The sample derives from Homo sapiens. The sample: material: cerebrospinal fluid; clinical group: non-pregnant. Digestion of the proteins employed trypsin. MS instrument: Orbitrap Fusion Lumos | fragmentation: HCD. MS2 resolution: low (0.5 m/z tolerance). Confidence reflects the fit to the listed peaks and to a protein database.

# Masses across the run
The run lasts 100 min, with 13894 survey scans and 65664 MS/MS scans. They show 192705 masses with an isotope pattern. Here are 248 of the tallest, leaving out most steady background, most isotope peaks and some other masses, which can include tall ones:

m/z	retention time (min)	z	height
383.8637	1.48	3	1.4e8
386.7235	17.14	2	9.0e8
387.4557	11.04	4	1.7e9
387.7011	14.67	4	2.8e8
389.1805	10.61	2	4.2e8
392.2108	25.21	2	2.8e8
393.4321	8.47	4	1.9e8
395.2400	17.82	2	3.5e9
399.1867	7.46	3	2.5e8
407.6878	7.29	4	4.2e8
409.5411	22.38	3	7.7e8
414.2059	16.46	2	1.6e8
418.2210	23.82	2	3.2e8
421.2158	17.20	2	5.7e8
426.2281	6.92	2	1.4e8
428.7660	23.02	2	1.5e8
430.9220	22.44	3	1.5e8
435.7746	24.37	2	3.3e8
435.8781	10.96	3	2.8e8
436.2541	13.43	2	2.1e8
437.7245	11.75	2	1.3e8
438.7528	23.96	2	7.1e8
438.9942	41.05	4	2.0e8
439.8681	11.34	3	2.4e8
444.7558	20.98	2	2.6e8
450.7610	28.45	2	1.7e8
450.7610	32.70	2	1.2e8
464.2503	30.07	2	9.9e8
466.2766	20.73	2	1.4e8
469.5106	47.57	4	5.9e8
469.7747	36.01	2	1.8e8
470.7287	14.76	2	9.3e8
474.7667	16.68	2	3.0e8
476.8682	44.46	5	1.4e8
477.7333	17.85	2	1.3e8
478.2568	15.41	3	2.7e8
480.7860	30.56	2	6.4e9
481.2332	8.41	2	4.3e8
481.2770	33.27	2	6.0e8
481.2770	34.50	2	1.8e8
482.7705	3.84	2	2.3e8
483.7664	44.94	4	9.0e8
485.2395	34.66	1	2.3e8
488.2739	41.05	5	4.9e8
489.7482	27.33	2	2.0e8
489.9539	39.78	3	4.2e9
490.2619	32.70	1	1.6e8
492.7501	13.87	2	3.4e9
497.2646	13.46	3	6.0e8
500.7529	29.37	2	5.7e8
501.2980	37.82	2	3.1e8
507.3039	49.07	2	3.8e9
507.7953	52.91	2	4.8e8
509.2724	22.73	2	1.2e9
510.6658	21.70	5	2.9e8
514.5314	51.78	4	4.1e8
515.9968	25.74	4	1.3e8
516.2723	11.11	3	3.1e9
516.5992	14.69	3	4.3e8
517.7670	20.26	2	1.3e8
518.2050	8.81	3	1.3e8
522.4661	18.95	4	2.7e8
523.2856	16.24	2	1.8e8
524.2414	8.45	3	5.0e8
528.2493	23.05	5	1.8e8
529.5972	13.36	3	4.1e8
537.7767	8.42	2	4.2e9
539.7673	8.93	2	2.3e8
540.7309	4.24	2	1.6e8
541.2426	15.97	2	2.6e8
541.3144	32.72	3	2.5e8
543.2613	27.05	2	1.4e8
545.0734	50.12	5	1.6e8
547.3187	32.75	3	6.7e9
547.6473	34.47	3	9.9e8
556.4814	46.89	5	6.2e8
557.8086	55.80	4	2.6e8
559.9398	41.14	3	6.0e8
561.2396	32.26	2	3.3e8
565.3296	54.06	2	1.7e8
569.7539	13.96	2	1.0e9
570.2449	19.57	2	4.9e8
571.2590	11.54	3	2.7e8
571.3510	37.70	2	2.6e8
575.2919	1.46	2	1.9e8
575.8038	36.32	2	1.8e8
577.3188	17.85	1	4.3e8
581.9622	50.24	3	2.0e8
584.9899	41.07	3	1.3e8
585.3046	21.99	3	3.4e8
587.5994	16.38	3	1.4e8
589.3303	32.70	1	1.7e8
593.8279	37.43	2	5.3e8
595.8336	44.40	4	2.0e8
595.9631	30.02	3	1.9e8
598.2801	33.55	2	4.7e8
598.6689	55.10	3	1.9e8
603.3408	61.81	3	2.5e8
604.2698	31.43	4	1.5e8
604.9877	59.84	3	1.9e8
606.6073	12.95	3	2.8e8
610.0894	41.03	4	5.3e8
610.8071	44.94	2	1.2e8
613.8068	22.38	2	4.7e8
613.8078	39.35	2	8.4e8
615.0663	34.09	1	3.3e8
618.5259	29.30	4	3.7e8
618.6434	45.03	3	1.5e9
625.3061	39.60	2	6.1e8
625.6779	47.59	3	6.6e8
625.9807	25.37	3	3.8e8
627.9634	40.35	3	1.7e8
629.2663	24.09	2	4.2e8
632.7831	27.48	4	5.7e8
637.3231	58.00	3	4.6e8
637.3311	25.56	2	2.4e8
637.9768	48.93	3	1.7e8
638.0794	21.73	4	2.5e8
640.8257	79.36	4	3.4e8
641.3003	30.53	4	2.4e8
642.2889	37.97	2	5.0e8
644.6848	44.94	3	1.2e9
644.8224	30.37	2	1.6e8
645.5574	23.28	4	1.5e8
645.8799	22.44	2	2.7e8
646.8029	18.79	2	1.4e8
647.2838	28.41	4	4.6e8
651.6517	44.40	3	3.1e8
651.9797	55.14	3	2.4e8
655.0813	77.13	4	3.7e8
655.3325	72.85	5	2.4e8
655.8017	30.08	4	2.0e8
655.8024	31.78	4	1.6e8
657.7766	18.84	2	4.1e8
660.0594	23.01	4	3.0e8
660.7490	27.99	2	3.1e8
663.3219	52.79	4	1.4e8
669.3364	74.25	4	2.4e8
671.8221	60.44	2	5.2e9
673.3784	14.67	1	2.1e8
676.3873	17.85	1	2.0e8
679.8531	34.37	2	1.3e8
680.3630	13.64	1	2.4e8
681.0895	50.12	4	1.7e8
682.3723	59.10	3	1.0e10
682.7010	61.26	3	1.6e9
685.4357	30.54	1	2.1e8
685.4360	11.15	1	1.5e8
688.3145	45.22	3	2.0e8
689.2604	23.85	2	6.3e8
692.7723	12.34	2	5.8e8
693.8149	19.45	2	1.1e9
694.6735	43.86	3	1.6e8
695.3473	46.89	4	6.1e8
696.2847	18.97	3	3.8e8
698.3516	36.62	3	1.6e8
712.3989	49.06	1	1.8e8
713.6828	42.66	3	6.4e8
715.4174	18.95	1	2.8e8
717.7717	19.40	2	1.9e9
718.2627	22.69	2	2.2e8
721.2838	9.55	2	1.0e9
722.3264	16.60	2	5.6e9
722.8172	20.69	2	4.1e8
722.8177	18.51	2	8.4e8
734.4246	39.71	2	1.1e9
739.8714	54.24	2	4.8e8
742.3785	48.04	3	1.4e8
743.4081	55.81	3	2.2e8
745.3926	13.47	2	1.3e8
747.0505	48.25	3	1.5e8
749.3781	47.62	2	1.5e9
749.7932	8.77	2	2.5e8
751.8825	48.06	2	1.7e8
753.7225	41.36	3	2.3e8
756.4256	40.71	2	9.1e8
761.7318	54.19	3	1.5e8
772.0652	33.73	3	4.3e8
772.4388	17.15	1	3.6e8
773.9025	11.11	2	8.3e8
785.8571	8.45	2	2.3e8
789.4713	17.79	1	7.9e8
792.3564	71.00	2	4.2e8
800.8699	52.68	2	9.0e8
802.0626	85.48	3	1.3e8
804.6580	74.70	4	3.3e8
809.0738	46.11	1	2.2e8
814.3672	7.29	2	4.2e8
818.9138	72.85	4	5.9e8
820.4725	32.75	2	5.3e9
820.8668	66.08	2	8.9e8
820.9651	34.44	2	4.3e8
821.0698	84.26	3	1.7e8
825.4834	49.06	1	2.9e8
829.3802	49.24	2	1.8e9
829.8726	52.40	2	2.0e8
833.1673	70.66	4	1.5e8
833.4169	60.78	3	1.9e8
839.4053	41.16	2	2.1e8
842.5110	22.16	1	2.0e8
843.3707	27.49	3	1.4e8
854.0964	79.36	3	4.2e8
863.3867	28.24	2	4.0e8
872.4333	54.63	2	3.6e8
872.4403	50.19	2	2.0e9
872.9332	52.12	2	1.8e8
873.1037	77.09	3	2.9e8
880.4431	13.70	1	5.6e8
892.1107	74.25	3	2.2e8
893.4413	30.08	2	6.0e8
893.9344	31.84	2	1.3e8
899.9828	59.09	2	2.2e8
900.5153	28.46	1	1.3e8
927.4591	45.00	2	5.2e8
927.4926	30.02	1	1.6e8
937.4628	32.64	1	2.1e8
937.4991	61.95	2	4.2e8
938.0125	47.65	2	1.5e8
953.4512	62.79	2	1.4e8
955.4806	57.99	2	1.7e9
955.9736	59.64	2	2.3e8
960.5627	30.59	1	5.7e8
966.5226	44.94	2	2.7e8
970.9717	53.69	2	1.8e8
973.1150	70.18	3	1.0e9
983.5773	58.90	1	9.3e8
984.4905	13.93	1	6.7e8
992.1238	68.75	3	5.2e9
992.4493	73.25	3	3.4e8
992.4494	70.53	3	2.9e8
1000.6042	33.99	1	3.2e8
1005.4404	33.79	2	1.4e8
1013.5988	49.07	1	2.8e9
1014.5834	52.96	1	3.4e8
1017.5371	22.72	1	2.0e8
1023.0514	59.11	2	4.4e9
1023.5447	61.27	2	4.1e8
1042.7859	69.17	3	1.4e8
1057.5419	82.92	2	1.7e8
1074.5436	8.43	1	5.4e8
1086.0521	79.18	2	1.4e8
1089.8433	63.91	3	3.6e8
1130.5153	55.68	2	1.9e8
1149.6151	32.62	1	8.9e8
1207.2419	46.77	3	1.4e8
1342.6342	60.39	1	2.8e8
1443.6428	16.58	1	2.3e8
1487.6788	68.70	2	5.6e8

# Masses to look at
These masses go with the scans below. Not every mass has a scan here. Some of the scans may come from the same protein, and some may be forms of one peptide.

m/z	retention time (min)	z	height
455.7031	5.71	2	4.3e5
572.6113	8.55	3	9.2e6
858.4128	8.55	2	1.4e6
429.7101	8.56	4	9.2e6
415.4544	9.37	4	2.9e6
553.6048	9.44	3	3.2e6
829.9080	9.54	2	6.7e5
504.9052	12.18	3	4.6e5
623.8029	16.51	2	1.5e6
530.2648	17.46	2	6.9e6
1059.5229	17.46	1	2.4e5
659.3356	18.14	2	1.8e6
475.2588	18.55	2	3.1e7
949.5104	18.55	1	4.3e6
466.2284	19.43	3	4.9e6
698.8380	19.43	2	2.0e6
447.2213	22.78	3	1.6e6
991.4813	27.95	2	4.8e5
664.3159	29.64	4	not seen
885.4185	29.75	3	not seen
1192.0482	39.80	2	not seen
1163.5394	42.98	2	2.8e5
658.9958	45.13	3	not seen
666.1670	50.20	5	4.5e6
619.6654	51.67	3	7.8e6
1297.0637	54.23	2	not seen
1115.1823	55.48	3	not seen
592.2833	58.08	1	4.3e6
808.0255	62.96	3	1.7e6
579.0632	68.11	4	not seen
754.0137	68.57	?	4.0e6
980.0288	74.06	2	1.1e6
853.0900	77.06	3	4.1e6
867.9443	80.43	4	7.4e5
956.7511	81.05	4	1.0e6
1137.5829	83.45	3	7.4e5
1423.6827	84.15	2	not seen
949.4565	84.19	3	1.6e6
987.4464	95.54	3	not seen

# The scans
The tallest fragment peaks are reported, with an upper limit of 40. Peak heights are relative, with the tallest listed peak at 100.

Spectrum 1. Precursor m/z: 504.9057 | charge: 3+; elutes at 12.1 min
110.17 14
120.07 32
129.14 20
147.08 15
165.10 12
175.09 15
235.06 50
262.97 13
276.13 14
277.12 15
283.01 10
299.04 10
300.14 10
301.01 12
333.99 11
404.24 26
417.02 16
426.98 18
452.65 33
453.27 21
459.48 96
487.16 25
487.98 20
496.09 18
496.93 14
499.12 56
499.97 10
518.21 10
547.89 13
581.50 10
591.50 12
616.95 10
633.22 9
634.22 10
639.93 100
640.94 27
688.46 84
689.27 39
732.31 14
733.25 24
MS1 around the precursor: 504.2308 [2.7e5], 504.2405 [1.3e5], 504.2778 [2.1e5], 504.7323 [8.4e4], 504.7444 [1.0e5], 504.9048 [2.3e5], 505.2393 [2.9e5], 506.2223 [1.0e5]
Match: HPPSPTRDECFAR
ID confidence: 0.99
Source protein: Extracellular matrix protein 1 (ECM1, Q16610)
Assigned peaks: 639.93 [y11^2+], 459.48 [y12^3+], 688.46 [y12^2+], 235.06 [b2], 120.07 [imm F], 496.09 [y4], 426.98 [y11^3+], 175.09 [y1], 547.89 [y9^2+], 591.50 [y10^2+], 634.22 [b11^2+]

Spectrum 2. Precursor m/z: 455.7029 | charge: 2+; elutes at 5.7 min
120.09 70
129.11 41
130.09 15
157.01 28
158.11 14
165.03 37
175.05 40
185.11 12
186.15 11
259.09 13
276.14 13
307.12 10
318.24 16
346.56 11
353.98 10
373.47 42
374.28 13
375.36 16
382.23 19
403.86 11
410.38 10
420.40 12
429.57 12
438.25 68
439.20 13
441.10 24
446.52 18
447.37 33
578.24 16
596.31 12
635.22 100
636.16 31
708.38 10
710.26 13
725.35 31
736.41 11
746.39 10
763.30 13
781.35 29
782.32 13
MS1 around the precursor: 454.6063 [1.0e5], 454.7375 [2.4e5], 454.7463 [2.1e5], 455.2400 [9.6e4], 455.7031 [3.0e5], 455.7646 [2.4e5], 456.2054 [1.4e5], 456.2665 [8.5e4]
Match: FQGHCYR
ID confidence: 0.99
Source protein: Neurocan core protein (NCAN, O14594) (or a close relative)
Assigned peaks: 635.22 [y5], 175.05 [y1], 636.16 [y5 M+1], 157.01 [y1-H2O], 441.10 [y3], 382.23 [y6^2+], 446.52 [p-H2O^2+], 318.24 [y5^2+], 578.24 [y4], 259.09 [b2-NH3], 763.30 [y6], 276.14 [b2]

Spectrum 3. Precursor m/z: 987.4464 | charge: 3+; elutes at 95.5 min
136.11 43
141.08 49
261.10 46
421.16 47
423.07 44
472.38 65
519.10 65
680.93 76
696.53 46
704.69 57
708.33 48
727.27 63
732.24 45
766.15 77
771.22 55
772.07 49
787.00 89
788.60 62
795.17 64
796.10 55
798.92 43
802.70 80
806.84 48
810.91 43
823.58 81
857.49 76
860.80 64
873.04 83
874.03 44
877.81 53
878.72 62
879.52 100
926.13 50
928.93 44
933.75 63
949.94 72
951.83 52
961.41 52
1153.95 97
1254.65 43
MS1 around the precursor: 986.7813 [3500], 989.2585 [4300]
Match: unidentified

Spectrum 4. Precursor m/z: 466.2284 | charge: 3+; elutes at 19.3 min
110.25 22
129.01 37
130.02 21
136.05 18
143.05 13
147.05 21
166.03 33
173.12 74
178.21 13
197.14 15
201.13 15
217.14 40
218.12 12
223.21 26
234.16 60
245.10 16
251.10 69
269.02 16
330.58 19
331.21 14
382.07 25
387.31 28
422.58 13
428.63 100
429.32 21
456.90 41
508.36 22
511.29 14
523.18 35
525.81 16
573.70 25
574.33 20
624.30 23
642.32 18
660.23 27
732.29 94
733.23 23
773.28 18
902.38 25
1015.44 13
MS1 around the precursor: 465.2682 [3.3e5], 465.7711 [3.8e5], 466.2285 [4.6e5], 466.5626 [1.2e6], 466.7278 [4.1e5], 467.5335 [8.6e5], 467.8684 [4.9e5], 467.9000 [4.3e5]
Match: LHMLELHC(cam)ESK
ID confidence: 0.99
Source protein: Neural cell adhesion molecule L1-like protein (CHL1, O00533)
Assigned peaks: 428.63 [y10^3+ or b7-H2O^2+], 251.10 [b2], 234.16 [y2], 129.01 [y1-H2O], 523.18 [y4], 387.31 [y6^2+], 660.23 [y5], 223.21 [a2], 382.07 [b3], 902.38 [y7], 624.30 [b5], 508.36 [y8^2+], 147.05 [y1], 330.58 [y5^2+], 773.28 [y6], 642.32 [y10^2+], 1015.44 [y8]

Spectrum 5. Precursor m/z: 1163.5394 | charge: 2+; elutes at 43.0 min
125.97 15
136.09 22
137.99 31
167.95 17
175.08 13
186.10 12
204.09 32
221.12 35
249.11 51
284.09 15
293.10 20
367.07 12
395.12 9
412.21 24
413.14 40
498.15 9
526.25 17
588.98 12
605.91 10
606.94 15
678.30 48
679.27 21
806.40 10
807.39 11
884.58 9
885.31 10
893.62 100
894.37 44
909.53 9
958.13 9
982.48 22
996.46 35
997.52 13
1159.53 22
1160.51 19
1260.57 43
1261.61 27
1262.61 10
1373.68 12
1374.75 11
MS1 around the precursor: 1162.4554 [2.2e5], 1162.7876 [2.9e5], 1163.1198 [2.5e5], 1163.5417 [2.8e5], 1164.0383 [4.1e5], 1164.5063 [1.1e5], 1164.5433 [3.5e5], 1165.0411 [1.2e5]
Match: TFYEPGEEITYSCKPGYVSR
ID confidence: 0.99
Source protein: Beta-2-glycoprotein 1 (APOH, P02749)
Assigned peaks: 893.62 [y16^2+], 249.11 [b2], 678.30 [y6], 1260.57 [y11], 221.12 [a2], 996.46 [y9], 1261.61 [y11 M+1], 412.21 [b3], 136.09 [imm Y], 1159.53 [y10], 679.27 [y6 M+1], 1160.51 [y10 M+1], 997.52 [y9 M+1], 175.08 [y1], 1373.68 [y12], 1374.75 [y12 M+1], 807.39 [y14-H2O^2+ or b7-NH3], 806.40 [y7], 884.58 [y16-H2O^2+], 909.53 [y8], 958.13 [y17^2+], 395.12 [b3-NH3]

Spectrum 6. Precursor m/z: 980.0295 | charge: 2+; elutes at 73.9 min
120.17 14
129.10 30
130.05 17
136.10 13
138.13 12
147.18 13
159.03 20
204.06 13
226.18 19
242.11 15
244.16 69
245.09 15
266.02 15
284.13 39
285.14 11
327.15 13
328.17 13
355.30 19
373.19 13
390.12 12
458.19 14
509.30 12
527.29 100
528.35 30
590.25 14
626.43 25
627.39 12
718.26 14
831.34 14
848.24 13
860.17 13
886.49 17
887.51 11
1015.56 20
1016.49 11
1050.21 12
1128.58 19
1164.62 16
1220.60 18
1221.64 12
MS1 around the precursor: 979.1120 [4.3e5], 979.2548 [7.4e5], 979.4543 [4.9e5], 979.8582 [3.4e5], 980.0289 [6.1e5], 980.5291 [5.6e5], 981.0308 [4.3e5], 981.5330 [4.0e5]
Match: LGIAMSEEIEFIVPSVPK
ID confidence: 0.99
Source protein: Neural cell adhesion molecule L1-like protein (CHL1, O00533)
Assigned peaks: 527.29 [y5], 244.16 [y2], 284.13 [b3], 129.10 [y1-H2O], 528.35 [y5 M+1], 626.43 [y6], 1015.56 [y9], 226.18 [y2-H2O], 355.30 [b4], 1128.58 [y10], 1220.60 [b11], 886.49 [y8], 120.17 [imm F], 458.19 [a5], 831.34 [b8], 327.15 [a4], 147.18 [y1], 1221.64 [b11 M+1], 627.39 [y6 M+1], 509.30 [y5-H2O], 887.51 [y8 M+1], 1016.49 [y9 M+1]

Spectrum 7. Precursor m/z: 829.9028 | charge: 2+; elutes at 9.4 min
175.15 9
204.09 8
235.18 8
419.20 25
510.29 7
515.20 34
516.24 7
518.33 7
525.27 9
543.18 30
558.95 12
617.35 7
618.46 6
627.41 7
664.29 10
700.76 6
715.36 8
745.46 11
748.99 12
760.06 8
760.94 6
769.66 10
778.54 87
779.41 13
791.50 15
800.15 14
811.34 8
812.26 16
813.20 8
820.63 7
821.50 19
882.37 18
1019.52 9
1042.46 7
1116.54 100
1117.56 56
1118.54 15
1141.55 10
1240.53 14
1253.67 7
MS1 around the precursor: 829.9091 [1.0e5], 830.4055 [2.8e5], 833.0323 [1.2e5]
Match: SGSCAHPHHQVVPFR
ID confidence: 0.99
Source protein: Amyloid beta precursor like protein 1 (APLP1, P51693)
Assigned peaks: 1116.54 [y9], 1117.56 [y9 M+1], 515.20 [a6], 543.18 [b6], 419.20 [y3], 882.37 [y7], 1240.53 [b12], 558.95 [y9^2+], 748.99 [y13-H2O^2+], 745.46 [y6], 1141.55 [b11], 1019.52 [y8], 525.27 [b6-H2O], 175.15 [y1], 204.09 [a3], 518.33 [y4], 627.41 [y10^2+], 510.29 [y8^2+], 1042.46 [b10], 617.35 [y5], 1253.67 [y10]

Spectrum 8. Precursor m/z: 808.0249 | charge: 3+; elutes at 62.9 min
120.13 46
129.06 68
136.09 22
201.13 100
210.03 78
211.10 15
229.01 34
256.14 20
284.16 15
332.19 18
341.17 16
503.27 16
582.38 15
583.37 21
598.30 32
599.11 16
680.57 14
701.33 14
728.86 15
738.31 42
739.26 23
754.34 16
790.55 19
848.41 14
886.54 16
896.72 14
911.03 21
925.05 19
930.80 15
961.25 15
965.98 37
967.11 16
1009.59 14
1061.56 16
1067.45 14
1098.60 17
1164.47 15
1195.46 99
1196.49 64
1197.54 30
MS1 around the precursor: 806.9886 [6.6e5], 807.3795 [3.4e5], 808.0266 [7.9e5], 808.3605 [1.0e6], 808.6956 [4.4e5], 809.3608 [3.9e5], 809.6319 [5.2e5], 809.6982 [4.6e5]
Match: DLCGCYSVSSVLPGCAEPWNHGK
ID confidence: 0.90
Source protein: Immunoglobulin heavy constant alpha 1 (IGHA1, P01876)
Assigned peaks: 201.13 [a2], 1195.46 [y11], 129.06 [y1-H2O], 1196.49 [y11 M+1], 738.31 [y6], 965.98 [y18^2+], 229.01 [b2], 598.30 [y11^2+], 739.26 [y6 M+1], 136.09 [imm Y], 332.19 [b3], 1098.60 [y10], 341.17 [y3]

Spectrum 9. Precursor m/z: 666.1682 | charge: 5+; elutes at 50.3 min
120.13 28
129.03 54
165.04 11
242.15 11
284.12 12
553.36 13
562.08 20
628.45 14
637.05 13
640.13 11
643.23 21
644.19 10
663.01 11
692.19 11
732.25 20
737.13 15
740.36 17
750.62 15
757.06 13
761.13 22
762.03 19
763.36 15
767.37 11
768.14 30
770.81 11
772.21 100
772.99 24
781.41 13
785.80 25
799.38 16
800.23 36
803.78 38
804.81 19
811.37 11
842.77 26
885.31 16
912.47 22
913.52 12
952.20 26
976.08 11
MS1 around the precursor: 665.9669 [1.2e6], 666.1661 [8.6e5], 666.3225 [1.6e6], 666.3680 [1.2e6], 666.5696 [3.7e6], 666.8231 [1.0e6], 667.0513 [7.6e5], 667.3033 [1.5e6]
Match: no confident match

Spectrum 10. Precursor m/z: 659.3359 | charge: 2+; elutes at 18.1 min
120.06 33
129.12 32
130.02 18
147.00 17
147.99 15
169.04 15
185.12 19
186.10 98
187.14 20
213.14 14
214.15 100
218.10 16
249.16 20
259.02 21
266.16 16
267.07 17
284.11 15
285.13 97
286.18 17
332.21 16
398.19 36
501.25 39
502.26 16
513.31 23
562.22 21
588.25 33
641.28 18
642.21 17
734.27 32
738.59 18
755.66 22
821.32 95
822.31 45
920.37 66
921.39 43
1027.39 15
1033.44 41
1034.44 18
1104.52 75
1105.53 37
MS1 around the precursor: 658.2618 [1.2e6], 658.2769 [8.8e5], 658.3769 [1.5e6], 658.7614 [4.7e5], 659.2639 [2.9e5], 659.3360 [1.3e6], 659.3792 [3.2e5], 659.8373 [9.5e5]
Match: NVALVSGDTENAK
ID confidence: 0.99
Source protein: Extracellular matrix protein 1 (ECM1, Q16610)
Assigned peaks: 214.15 [b2], 186.10 [a2], 285.13 [b3], 821.32 [y8], 1104.52 [y11], 920.37 [y9], 822.31 [y8 M+1], 921.39 [y9 M+1], 1033.44 [y10], 1105.53 [y11 M+1], 398.19 [b4], 129.12 [y1-H2O], 734.27 [y7], 562.22 [y5], 1034.44 [y10 M+1], 641.28 [b7], 267.07 [b3-H2O], 147.00 [y1], 218.10 [y2], 332.21 [y3]

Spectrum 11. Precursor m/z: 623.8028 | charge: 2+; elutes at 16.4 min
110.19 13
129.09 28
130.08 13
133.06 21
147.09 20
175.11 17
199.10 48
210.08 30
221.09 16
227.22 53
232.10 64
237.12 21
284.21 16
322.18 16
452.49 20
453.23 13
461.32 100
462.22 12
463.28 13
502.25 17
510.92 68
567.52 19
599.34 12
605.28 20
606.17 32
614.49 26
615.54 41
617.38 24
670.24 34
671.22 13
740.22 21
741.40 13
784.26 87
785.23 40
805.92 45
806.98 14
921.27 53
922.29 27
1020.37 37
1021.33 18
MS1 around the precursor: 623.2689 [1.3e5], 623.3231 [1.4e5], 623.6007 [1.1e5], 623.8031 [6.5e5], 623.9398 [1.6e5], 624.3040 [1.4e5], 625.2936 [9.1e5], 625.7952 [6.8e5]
Match: LIVHNGYCDGR
ID confidence: 0.99
Source protein: Retinol-binding protein 4 (RBP4, P02753)
Assigned peaks: 461.32 [y8^2+], 784.26 [y7], 510.92 [y9^2+], 232.10 [y2], 921.27 [y8], 227.22 [b2], 199.10 [a2], 785.23 [y7 M+1], 1020.37 [y9], 670.24 [y6], 922.29 [y8 M+1], 617.38 [b6-NH3], 567.52 [y10^2+], 1021.33 [y9 M+1], 175.11 [y1], 671.22 [y6 M+1], 463.28 [b4], 110.19 [imm H]

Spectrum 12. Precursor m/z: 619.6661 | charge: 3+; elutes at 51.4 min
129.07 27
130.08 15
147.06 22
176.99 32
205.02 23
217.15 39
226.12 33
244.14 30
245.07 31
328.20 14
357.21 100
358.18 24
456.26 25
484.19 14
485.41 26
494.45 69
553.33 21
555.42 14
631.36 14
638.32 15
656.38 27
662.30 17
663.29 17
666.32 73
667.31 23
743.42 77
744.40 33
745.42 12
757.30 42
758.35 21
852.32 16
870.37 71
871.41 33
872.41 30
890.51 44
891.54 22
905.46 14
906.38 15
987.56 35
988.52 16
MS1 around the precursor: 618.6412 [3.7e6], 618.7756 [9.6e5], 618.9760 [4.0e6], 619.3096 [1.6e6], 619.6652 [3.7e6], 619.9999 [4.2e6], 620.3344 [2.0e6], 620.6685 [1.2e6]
Match: TCPKPDDLPFSTVVPLK
ID confidence: 0.99
Source protein: Beta-2-glycoprotein 1 (APOH, P02749)
Assigned peaks: 357.21 [y3], 743.42 [y7], 666.32 [y12^2+], 870.37 [b8], 494.45 [y9^2+], 890.51 [y8], 757.30 [b7], 987.56 [y9], 871.41 [b8 M+1], 744.40 [y7 M+1], 176.99 [a2], 656.38 [y6], 129.07 [y1-H2O], 485.41 [y9-H2O^2+], 456.26 [y4], 358.18 [y3 M+1], 205.02 [b2], 891.54 [y8 M+1], 147.06 [y1], 758.35 [b7 M+1], 988.52 [y9 M+1], 852.32 [b8-H2O], 638.32 [y6-H2O], 555.42 [y5], 484.19 [b9^2+]

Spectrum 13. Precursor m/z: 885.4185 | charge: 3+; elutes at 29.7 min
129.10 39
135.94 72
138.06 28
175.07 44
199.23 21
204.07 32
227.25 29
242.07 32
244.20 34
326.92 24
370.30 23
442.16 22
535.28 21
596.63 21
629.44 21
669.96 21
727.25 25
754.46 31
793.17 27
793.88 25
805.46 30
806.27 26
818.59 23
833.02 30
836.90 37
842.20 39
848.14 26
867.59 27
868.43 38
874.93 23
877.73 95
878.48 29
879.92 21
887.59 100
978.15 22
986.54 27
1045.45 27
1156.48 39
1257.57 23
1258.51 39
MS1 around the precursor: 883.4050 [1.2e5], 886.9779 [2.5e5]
Match: IQKVDVYDEGSYTCSVQTQHEPK
ID confidence: 0.90
Source protein: Limbic system-associated membrane protein (LSAMP, Q13449)
Assigned peaks: 135.94 [imm Y], 1156.48 [y10], 129.10 [y1-H2O], 836.90 [b22^3+], 244.20 [y2], 242.07 [b2], 754.46 [y13^2+], 805.46 [y21^3+], 227.25 [y2-NH3], 867.59 [y7], 986.54 [y17^2+], 370.30 [b3], 1257.57 [y11], 629.44 [y11^2+]

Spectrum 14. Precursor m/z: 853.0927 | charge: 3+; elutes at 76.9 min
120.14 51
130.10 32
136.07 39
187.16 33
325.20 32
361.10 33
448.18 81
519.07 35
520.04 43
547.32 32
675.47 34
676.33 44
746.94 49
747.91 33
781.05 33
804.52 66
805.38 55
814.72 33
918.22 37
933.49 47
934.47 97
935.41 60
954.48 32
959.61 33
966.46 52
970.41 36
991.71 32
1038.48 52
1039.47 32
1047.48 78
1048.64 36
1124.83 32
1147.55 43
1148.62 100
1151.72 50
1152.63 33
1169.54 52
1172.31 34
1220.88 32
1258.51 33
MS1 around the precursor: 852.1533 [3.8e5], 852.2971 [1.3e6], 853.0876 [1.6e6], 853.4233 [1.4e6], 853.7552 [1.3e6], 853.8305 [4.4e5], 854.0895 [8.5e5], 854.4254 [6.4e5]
Match: Q(deam)ALNEHFQSILQTLEEQVSGER
ID confidence: 0.50
Alternatives: QALNEHFQ(deam)SILQTLEEQVSGER [0.20]; QALN(deam)EHFQSILQTLEEQVSGER [0.15]
Source protein: Amyloid beta precursor like protein 1 (APLP1, P51693)
Assigned peaks, assuming the first: 448.18 [y4], 804.52 [y7], 1169.54 [b10], 120.14 [imm F], 933.49 [y8], 1147.55 [y10], 675.47 [y6], 361.10 [y3], 547.32 [y5]

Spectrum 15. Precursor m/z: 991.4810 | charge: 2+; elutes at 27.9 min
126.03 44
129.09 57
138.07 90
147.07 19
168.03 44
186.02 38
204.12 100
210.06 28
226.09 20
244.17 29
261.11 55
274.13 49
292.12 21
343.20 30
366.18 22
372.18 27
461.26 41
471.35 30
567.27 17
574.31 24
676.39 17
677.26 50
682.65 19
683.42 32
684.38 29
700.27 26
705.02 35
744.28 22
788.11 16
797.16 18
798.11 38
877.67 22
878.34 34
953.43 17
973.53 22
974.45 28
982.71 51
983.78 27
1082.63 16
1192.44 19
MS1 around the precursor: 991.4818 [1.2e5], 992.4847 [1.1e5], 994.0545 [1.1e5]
Match: KVDKNDEAEYICIAENK
ID confidence: 0.99
Source protein: Neural cell adhesion molecule 1 (NCAM1, P13591)
Assigned peaks: 129.09 [y1-H2O], 261.11 [y2], 982.71 [p-H2O^2+], 677.26 [y6], 461.26 [y4], 705.02 [b12^2+], 878.34 [y15^2+], 683.42 [b6-NH3], 343.20 [b3], 471.35 [b4], 244.17 [y2-NH3], 210.06 [b2-H2O], 372.18 [y3-H2O], 700.27 [b6], 574.31 [y5], 147.07 [y1], 1192.44 [b10], 797.16 [b14^2+], 953.43 [y8], 567.27 [b5-H2O], 1082.63 [y9]

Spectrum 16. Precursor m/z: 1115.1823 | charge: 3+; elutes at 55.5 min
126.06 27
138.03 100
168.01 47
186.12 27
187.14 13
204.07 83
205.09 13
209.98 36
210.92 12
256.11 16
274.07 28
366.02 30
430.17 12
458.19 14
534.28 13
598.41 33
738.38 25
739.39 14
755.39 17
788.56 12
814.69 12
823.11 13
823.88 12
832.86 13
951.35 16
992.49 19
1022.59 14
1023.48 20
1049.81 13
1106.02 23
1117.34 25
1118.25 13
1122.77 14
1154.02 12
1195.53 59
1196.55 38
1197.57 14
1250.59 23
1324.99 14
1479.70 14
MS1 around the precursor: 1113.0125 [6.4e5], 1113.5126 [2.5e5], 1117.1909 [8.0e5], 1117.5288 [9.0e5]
Relative to scan 8, the neutral mass is about 921.47 Da heavier. Recurring here: scan 8's y6, y11 and y11^2+.
Match: SAVQGPPERDLCGCYSVSSVLPGCAEPWNHGK
ID confidence: 0.60
Source protein: Immunoglobulin heavy constant alpha 1 (IGHA1, P01876), if the peptide is right
Assigned peaks: 204.07 [y2], 1195.53 [y11], 1196.55 [y11 M+1], 598.41 [y11^2+], 186.12 [y2-H2O], 738.38 [y6], 1023.48 [y9-H2O], 739.39 [y6 M+1], 1479.70 [y28^2+], 1154.02 [y22^2+]

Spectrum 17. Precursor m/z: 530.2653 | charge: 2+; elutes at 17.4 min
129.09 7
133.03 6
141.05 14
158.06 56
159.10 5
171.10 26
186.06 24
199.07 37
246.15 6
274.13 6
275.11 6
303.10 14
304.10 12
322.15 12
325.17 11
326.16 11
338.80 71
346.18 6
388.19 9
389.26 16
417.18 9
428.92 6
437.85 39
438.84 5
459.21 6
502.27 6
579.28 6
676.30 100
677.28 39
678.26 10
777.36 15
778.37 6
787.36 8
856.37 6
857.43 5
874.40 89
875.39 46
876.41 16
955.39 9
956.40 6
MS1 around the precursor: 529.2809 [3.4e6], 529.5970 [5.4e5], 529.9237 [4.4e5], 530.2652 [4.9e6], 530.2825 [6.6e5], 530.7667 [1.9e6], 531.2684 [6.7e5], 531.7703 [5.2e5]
Match: NAPTPQEFR
ID confidence: 0.99
Source protein: Neural cell adhesion molecule 1 (NCAM1, P13591)
Assigned peaks: 676.30 [y5], 874.40 [y7], 338.80 [y5^2+], 158.06 [a2], 875.39 [y7 M+1], 437.85 [y7^2+], 677.28 [y5 M+1], 186.06 [b2], 389.26 [y6^2+], 777.36 [y6], 322.15 [y2], 778.37 [y6 M+1], 579.28 [y4], 856.37 [y7-H2O]

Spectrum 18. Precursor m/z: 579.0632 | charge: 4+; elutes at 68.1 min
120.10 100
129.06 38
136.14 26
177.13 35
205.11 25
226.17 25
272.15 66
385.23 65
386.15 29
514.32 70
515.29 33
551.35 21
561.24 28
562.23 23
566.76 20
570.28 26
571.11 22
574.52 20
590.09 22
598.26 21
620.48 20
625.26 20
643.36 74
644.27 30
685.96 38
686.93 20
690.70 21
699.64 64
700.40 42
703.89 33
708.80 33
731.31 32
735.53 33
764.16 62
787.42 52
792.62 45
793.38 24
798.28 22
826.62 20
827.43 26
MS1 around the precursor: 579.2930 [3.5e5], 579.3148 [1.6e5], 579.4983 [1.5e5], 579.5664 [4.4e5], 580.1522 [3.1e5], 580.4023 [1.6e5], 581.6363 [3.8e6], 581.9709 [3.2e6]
Match: GFSPKDVLVRWLQGSQ(deam)ELPR
ID confidence: 0.85
Alternatives: GFSPKDVLVRWLQ(deam)GSQELPR [0.05]
Source protein: Immunoglobulin heavy constant alpha 1 (IGHA1, P01876) (or a close relative)
Assigned peaks, assuming the first: 120.10 [imm F], 643.36 [y5], 514.32 [y4], 272.15 [y2], 385.23 [y3], 764.16 [b13^2+], 787.42 [y7], 792.62 [b14^2+], 685.96 [y11^2+], 177.13 [a2], 735.53 [y12^2+], 703.89 [y18^3+], 731.31 [b7], 644.27 [y5 M+1], 205.11 [b2], 625.26 [y5-H2O]

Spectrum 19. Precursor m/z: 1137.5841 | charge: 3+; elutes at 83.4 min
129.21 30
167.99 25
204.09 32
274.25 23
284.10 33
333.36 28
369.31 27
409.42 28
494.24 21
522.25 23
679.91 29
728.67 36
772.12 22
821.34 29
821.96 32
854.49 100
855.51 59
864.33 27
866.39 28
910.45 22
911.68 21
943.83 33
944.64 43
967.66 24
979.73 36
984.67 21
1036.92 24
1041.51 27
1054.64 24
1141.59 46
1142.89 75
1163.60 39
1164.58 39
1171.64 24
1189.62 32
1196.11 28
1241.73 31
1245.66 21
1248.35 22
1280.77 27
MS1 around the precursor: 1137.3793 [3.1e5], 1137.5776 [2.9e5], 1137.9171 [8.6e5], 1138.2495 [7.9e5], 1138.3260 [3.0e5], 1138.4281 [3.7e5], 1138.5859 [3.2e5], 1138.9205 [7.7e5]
Match: NAPTPQEFREGEDAVIVCDVVSSLPPTIIWK
ID confidence: 0.90
Source protein: Neural cell adhesion molecule 1 (NCAM1, P13591)
Assigned peaks: 854.49 [y7], 855.51 [y7 M+1], 1141.59 [y10], 129.21 [y1-H2O], 821.34 [b15^2+], 333.36 [y2], 1041.51 [b9], 167.99 [b2-H2O], 1036.92 [b19^2+], 967.66 [y8], 1054.64 [y9], 772.12 [b14^2+]

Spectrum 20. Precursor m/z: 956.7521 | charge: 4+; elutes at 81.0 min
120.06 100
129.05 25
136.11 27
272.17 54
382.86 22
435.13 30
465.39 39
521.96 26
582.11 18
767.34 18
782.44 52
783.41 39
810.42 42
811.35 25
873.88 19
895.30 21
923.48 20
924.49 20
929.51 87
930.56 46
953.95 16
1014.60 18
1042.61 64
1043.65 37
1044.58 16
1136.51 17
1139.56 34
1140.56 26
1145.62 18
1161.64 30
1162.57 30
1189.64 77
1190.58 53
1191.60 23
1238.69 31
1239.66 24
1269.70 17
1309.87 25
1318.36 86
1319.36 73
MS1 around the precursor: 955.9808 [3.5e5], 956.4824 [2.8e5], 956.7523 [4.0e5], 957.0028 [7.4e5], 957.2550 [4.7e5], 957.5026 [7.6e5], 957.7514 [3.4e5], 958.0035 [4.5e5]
Match: RTVAAPSVFIFPPSDEQLKSGTASVVCLLNNFYPR
ID confidence: 0.90
Source protein: Immunoglobulin kappa constant (IGKC, P01834)
Assigned peaks: 120.06 [imm F], 929.51 [b9], 1318.36 [y24^2+], 1189.64 [b11], 1042.61 [b10 or b19^2+], 272.17 [y2], 1190.58 [b11 M+1], 782.44 [b8], 930.56 [b9 M+1], 810.42 [y6], 465.39 [b9^2+], 1139.56 [y9], 1238.69 [y10], 435.13 [y3], 1161.64 [a11], 136.11 [imm Y], 1140.56 [y9 M+1], 521.96 [b10^2+], 129.05 [a1], 811.35 [y6 M+1], 1239.66 [y10 M+1], 382.86 [b8-H2O^2+], 923.48 [y7], 582.11 [y4], 1014.60 [a10], 1269.70 [y23^2+ or b12-NH3]

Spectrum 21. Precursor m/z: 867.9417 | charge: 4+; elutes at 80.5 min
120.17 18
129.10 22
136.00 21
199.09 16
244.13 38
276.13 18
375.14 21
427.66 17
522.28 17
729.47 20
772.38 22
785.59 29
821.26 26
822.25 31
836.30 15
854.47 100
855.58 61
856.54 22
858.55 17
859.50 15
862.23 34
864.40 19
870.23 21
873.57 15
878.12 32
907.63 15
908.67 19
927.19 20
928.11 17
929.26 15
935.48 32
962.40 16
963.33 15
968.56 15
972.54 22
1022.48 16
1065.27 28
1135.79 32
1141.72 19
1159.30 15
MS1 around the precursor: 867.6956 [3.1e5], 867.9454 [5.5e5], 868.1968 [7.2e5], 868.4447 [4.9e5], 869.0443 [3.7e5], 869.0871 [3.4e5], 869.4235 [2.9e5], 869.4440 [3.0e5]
Match: N(deam)APTPQEFREGEDAVIVC(cam)DVVSSLPPTIIWK
ID confidence: 0.15
Alternatives: NAPTPQ(deam)EFREGEDAVIVC(cam)DVVSSLPPTIIWK [0.15]; NAPTPQEFREGEDAVIVC(cam)DVVSSLPPTIIWK with an M+1 precursor [0.10]
Source protein: Neural cell adhesion molecule 1 (NCAM1, P13591), if the peptide is right
Assigned peaks, assuming the first: 854.47 [y7], 855.58 [y7 M+1], 862.23 [y23^3+], 878.12 [b16^2+], 822.25 [b15^2+], 772.38 [b14^2+], 129.10 [y1-H2O], 1141.72 [y10], 120.17 [imm F]

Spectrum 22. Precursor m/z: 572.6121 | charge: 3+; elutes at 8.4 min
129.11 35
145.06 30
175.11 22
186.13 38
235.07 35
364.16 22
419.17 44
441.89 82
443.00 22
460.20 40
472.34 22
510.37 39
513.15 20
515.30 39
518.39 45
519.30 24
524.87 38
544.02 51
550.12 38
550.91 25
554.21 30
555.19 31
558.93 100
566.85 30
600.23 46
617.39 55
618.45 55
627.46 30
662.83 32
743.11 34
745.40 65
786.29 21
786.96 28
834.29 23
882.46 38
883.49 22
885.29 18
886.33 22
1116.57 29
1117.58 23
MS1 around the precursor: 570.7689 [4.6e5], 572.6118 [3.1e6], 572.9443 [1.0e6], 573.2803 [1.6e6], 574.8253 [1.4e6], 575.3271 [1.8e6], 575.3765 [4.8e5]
Against scan 7, the neutral mass is about 57.02 Da heavier. Recurring here: that scan's y4, y5, y6, y7, y8^2+, y9, y9^2+ and y10^2+. Shifted by that mass: that scan's b6 to 600.23.
Match: SGSC(cam)AHPHHQVVPFR
ID confidence: 0.99
Source protein: Amyloid beta precursor like protein 1 (APLP1, P51693)
Assigned peaks: 558.93 [y9^2+], 441.89 [y7^2+], 745.40 [y6], 617.39 [y5], 600.23 [b6], 518.39 [y4], 419.17 [y3], 510.37 [y8^2+], 524.87 [y13^3+], 550.12 [b10^2+], 882.46 [y7], 743.11 [y12^2+], 662.83 [y11^2+], 627.46 [y10^2+], 566.85 [p-H2O^3+], 145.06 [b2], 1116.57 [y9], 1117.58 [y9 M+1], 834.29 [b8], 364.16 [a4], 883.49 [y7 M+1], 175.11 [y1], 786.29 [y13^2+]

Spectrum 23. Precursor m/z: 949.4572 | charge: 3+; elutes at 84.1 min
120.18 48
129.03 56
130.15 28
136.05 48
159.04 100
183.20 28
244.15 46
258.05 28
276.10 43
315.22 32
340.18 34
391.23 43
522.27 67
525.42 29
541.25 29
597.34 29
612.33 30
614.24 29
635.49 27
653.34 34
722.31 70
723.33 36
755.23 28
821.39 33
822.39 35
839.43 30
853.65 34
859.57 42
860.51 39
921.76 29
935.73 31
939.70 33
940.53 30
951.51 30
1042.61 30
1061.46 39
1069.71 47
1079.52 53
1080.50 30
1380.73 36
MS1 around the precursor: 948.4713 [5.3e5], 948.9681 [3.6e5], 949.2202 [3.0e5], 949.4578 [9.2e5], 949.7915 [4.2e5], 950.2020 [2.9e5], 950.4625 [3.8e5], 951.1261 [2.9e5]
Match: SVQGELGWIASPLEGGWEEVSIMDEK
ID confidence: 0.90
Source protein: Ephrin type-A receptor 4 (EPHA4, P54764)
Assigned peaks: 159.04 [imm W], 722.31 [y6], 522.27 [y4], 129.03 [y1-H2O], 1079.52 [y9], 276.10 [y2], 391.23 [y3], 723.33 [y6 M+1], 653.34 [b7-H2O], 821.39 [y7], 315.22 [b3], 839.43 [b8-H2O], 1080.50 [y9 M+1], 614.24 [b6], 597.34 [b6-NH3], 755.23 [y13^2+], 635.49 [y5]

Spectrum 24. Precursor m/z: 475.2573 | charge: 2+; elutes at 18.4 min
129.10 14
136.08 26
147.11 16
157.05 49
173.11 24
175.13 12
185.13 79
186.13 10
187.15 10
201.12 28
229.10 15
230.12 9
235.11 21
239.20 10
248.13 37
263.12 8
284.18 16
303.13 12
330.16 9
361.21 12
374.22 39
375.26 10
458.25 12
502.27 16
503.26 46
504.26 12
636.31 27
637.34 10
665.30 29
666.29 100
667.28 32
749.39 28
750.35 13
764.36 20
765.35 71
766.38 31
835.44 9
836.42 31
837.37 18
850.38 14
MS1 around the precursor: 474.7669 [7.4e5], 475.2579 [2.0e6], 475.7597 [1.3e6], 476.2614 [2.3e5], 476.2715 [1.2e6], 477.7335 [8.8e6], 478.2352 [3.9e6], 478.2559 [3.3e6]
Match: LAVYQ(deam)AGAR
ID confidence: 0.90
Source protein: Apolipoprotein E (APOE, P02649)
Assigned peaks: 666.29 [y6], 185.13 [b2], 765.35 [y7], 157.05 [a2 or y1-H2O], 503.26 [y5], 374.22 [y4], 667.28 [y6 M+1], 836.42 [y8], 766.38 [y7 M+1], 136.08 [imm Y], 837.37 [y8 M+1], 284.18 [b3], 229.10 [y2-NH3], 504.26 [y5 M+1], 303.13 [y3], 175.13 [y1], 375.26 [y4 M+1]

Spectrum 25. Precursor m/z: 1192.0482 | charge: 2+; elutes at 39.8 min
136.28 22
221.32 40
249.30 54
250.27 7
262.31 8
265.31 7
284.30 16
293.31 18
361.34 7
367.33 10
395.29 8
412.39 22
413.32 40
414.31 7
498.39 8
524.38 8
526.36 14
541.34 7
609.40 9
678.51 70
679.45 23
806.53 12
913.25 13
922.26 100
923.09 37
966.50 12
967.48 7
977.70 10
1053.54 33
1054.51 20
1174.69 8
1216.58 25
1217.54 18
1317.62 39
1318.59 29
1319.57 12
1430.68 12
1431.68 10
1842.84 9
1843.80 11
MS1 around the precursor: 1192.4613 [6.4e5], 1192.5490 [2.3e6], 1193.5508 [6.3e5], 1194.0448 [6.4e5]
Against scan 5, the neutral mass is about 57.02 Da heavier. Recurring here: scan 5's b2, b3, y6 and y7. Shifted by that mass: that scan's y8 to 966.50, y9 to 1053.54, y10 to 1216.58, y11 to 1317.62, y12 to 1430.68.
Match: TFYEPGEEITYSC(cam)KPGYVSR
ID confidence: 0.99
Source protein: Beta-2-glycoprotein 1 (APOH, P02749)
Assigned peaks: 922.26 [y16^2+], 678.51 [y6], 249.30 [b2], 221.32 [a2], 1317.62 [y11], 1053.54 [y9], 1318.59 [y11 M+1], 1216.58 [y10], 679.45 [y6 M+1], 136.28 [imm Y], 412.39 [b3], 1054.51 [y9 M+1], 1217.54 [y10 M+1], 913.25 [y16-H2O^2+], 1430.68 [y12], 966.50 [y8], 806.53 [y7], 977.70 [y17-H2O^2+], 1431.68 [y12 M+1], 1842.84 [y16 or b16-NH3], 524.38 [y4], 262.31 [y2], 361.34 [y3], 967.48 [y8 M+1], 541.34 [b4]

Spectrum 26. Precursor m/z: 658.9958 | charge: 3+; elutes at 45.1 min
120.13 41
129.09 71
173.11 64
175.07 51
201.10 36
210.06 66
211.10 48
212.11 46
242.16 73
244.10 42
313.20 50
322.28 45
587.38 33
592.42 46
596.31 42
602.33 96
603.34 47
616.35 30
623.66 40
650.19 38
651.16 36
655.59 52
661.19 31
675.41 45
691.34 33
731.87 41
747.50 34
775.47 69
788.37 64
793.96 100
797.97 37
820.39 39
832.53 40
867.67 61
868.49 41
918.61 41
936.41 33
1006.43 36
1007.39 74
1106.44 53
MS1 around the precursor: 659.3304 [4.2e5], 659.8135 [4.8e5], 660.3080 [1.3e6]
Match: IQALSLCSDQQSHLEFR
ID confidence: 0.99
Source protein: Vitamin K-dependent protein S (PROS1, P07225)
Assigned peaks: 242.16 [b2], 775.47 [y13^2+], 788.37 [y6], 867.67 [y15^2+], 175.07 [y1], 313.20 [b3], 322.28 [y2], 675.41 [y11^2+], 120.13 [imm F], 731.87 [y12^2+], 623.66 [y10^2+]

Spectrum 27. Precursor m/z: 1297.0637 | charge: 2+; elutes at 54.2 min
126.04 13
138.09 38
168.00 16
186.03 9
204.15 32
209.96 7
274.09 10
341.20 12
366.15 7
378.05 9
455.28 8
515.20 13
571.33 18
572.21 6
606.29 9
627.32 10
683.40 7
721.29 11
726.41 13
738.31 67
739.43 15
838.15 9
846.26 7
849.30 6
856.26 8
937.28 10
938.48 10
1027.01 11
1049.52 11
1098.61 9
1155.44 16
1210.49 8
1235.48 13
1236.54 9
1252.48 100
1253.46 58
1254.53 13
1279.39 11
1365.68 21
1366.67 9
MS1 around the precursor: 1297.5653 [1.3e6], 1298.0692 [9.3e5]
Against scan 8, the neutral mass is about 171.06 Da heavier. Shared peaks include that scan's y3 and y6. Shifted by that mass, divided by the ion's charge: scan 8's y11^2+ to 683.40 (y12^2+ here).
Match: DLC(cam)GC(cam)YSVSSVLPGC(cam)AEPWNHGK
ID confidence: 0.99
Source protein: Immunoglobulin heavy constant alpha 1 (IGHA1, P01876)
Assigned peaks: 1252.48 [y11], 738.31 [y6], 1253.46 [y11 M+1], 204.15 [y2], 1365.68 [y12], 1155.44 [y10], 739.43 [y6 M+1], 1235.48 [y11-NH3], 341.20 [y3], 721.29 [y6-NH3], 938.48 [y8], 937.28 [b8-H2O], 186.03 [y2-H2O], 1366.67 [y12 M+1], 838.15 [b7-H2O], 1098.61 [y9], 1236.54 [y11-NH3 M+1], 606.29 [b5], 1210.49 [b11-H2O], 455.28 [y4], 856.26 [b7], 683.40 [y12^2+], 849.30 [y7-H2O]

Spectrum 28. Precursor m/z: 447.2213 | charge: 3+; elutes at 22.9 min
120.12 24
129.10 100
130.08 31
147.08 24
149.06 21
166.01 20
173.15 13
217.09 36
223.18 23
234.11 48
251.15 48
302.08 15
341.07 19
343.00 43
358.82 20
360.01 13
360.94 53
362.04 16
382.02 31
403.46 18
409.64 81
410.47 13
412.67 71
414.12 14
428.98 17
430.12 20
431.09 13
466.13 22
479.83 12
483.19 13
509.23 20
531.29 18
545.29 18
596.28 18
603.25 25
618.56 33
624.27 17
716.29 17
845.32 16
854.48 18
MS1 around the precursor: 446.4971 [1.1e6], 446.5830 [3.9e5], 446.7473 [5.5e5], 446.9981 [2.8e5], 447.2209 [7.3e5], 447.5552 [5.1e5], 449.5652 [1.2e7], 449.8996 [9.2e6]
Compared with scan 4, the neutral mass is about 57.02 Da lighter. The peaks in common include that scan's b2, b3, b5, y1 and y2. Shifted by that mass, divided by the ion's charge: scan 4's y4 to 466.13, y5 to 603.25, y5^2+ to 302.08, y6 to 716.29, y6^2+ to 358.82.
Match: LHMLELHCESK
ID confidence: 0.99
Source protein: Neural cell adhesion molecule L1-like protein (CHL1, O00533)
Assigned peaks: 129.10 [y1-H2O], 409.64 [y10^3+], 251.15 [b2], 234.11 [y2], 217.09 [y2-NH3], 382.02 [b3], 603.25 [y5], 147.08 [y1], 223.18 [a2], 466.13 [y4], 358.82 [y6^2+], 545.29 [y9^2+], 624.27 [b5], 716.29 [y6], 845.32 [y7], 302.08 [y5^2+], 414.12 [y7-H2O^2+], 479.83 [y8^2+]

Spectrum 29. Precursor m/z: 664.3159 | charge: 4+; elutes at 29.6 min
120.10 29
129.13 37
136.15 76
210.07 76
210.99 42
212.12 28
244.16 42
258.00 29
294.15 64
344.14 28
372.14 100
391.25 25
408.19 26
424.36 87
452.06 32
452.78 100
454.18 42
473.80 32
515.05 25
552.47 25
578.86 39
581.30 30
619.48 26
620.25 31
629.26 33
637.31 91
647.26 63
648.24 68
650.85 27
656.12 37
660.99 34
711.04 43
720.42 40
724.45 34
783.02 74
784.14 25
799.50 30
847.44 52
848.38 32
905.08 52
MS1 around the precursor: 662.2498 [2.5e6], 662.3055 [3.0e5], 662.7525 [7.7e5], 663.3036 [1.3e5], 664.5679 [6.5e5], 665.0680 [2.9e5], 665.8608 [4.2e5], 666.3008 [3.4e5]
Match: IQKVDVYDEGSYTCSVQTQHEPK
ID confidence: 0.90
Source protein: Limbic system-associated membrane protein (LSAMP, Q13449)
Assigned peaks: 136.15 [imm Y], 783.02 [y14^2+], 905.08 [y16^2+], 847.44 [y15^2+], 711.04 [y12^2+], 244.16 [y2], 129.13 [y1-H2O], 629.26 [y11^2+]

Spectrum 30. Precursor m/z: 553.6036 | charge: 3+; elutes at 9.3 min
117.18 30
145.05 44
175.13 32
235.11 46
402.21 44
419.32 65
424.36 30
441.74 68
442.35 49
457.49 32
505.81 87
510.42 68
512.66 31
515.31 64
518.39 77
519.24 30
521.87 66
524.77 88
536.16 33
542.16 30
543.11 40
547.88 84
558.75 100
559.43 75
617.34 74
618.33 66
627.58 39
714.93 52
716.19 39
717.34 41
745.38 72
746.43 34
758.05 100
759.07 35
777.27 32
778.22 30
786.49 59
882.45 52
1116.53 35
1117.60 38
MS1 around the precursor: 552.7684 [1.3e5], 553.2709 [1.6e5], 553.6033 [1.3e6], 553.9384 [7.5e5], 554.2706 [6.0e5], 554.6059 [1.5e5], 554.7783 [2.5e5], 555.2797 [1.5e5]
The same neutral mass as scan 7, in a different charge state and at about the same time. Recurring here: scan 7's y4, y5, y6, y7, y8^2+, y9, y9^2+ and y10^2+.
Match: SGSCAHPHHQVVPFR
ID confidence: 0.99
Source protein: Amyloid beta precursor like protein 1 (APLP1, P51693)
Assigned peaks: 558.75 [y9^2+], 758.05 [y13^2+], 524.77 [y14^3+], 505.81 [y13^3+], 547.88 [p-H2O^3+], 518.39 [y4], 617.34 [y5], 745.38 [y6], 510.42 [y8^2+], 441.74 [y7^2+], 521.87 [b10^2+], 419.32 [y3], 786.49 [y14^2+], 882.45 [y7], 145.05 [b2], 543.11 [b6], 627.58 [y10^2+], 1116.53 [y9], 746.43 [y6 M+1], 175.13 [y1], 777.27 [b8], 519.24 [y4 M+1]

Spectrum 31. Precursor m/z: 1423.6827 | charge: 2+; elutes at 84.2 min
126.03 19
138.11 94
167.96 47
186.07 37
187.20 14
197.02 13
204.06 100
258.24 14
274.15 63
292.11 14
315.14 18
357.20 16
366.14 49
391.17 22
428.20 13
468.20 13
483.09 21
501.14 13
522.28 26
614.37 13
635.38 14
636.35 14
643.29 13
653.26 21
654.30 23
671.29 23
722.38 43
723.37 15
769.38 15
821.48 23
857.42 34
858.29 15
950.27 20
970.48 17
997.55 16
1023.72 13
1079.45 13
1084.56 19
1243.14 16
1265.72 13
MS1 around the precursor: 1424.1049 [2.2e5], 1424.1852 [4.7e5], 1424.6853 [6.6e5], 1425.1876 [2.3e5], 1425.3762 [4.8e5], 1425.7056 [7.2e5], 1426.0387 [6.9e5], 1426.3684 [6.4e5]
Same neutral mass as scan 23, at another charge and at about the same time. The peaks in common include that scan's b3, b6, y3, y4, y5, y6, y7 and y9.
Match: SVQGELGWIASPLEGGWEEVSIMDEK
ID confidence: 0.99
Source protein: Ephrin type-A receptor 4 (EPHA4, P54764)
Assigned peaks: 722.38 [y6], 857.42 [b8], 522.28 [y4], 671.29 [b7], 654.30 [b7-NH3], 821.48 [y7], 391.17 [y3], 483.09 [b5-H2O], 653.26 [b7-H2O], 315.14 [b3], 970.48 [b9], 858.29 [b8 M+1], 723.37 [y6 M+1], 635.38 [y5], 1265.72 [y10], 1079.45 [y9], 643.29 [a7], 501.14 [b5], 614.37 [b6]

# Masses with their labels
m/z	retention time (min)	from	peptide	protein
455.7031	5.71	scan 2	FQGHCYR	NCAN (or a close relative)
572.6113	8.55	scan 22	SGSC(cam)AHPHHQVVPFR	APLP1
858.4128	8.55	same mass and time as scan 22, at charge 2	SGSC(cam)AHPHHQVVPFR	APLP1
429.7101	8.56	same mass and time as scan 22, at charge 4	SGSC(cam)AHPHHQVVPFR	APLP1
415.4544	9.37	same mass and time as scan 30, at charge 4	SGSCAHPHHQVVPFR	APLP1
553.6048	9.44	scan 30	SGSCAHPHHQVVPFR	APLP1
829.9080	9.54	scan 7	SGSCAHPHHQVVPFR	APLP1
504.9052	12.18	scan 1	HPPSPTRDECFAR	ECM1
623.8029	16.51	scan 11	LIVHNGYCDGR	RBP4
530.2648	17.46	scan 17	NAPTPQEFR	NCAM1
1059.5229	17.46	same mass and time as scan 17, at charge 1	NAPTPQEFR	NCAM1
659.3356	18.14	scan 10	NVALVSGDTENAK	ECM1
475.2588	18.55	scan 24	LAVYQ(deam)AGAR	APOE
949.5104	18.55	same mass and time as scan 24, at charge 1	LAVYQ(deam)AGAR	APOE
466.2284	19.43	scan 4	LHMLELHC(cam)ESK	CHL1
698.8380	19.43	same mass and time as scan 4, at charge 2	LHMLELHC(cam)ESK	CHL1
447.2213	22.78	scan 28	LHMLELHCESK	CHL1
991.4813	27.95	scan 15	KVDKNDEAEYICIAENK	NCAM1
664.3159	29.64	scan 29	IQKVDVYDEGSYTCSVQTQHEPK	LSAMP
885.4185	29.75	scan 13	IQKVDVYDEGSYTCSVQTQHEPK	LSAMP
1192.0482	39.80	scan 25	TFYEPGEEITYSC(cam)KPGYVSR	APOH
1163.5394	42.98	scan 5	TFYEPGEEITYSCKPGYVSR	APOH
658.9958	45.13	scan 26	IQALSLCSDQQSHLEFR	PROS1
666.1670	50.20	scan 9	not assigned	-
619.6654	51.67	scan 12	TCPKPDDLPFSTVVPLK	APOH
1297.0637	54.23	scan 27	DLC(cam)GC(cam)YSVSSVLPGC(cam)AEPWNHGK	IGHA1
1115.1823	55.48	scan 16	SAVQGPPERDLCGCYSVSSVLPGCAEPWNHGK (uncertain)	IGHA1, if the peptide is right
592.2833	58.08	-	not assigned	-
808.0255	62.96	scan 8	DLCGCYSVSSVLPGCAEPWNHGK	IGHA1
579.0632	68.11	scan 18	GFSPKDVLVRWLQGSQ(deam)ELPR (site uncertain)	IGHA1 (or a close relative)
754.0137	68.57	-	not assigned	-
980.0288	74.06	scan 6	LGIAMSEEIEFIVPSVPK	CHL1
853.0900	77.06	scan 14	Q(deam)ALNEHFQSILQTLEEQVSGER (site uncertain)	APLP1
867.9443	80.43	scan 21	N(deam)APTPQEFREGEDAVIVC(cam)DVVSSLPPTIIWK (only a guess)	NCAM1, if the peptide is right
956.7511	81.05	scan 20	RTVAAPSVFIFPPSDEQLKSGTASVVCLLNNFYPR	IGKC
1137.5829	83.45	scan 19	NAPTPQEFREGEDAVIVCDVVSSLPPTIIWK	NCAM1
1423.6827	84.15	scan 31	SVQGELGWIASPLEGGWEEVSIMDEK	EPHA4
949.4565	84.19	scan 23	SVQGELGWIASPLEGGWEEVSIMDEK	EPHA4
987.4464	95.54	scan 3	not assigned	-

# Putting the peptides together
- Scans 1 and 10: 2 peptides of Extracellular matrix protein 1 (ECM1, Q16610). These scans cover residues 386-398 and 506-518 of its 540 residues.
- Scans 4, 6 and 28: 2 peptides of Neural cell adhesion molecule L1-like protein (CHL1, O00533). These scans cover residues 115-132 and 529-539 of its 1208 residues.
- Scans 5, 12 and 25: 2 peptides of Beta-2-glycoprotein 1 (APOH, P02749). These scans cover residues 22-58 of its 345 residues.
- Scans 7, 14, 22 and 30: 2 peptides of Amyloid beta precursor like protein 1 (APLP1, P51693). These scans cover residues 125-139 and 348-369 of its 650 residues.
- Scans 8, 18 and 27: 2 peptides of Immunoglobulin heavy constant alpha 1 (IGHA1, P01876). These scans cover residues 178-200 and 254-273 of its 398 residues. 1 of the peptides could also come from a close relative. Scan 16 may belong here too.
- Scans 15, 17 and 19: 3 peptides of Neural cell adhesion molecule 1 (NCAM1, P13591). These scans cover residues 122-152 and 276-292 of its 858 residues. Scan 21 may belong here too.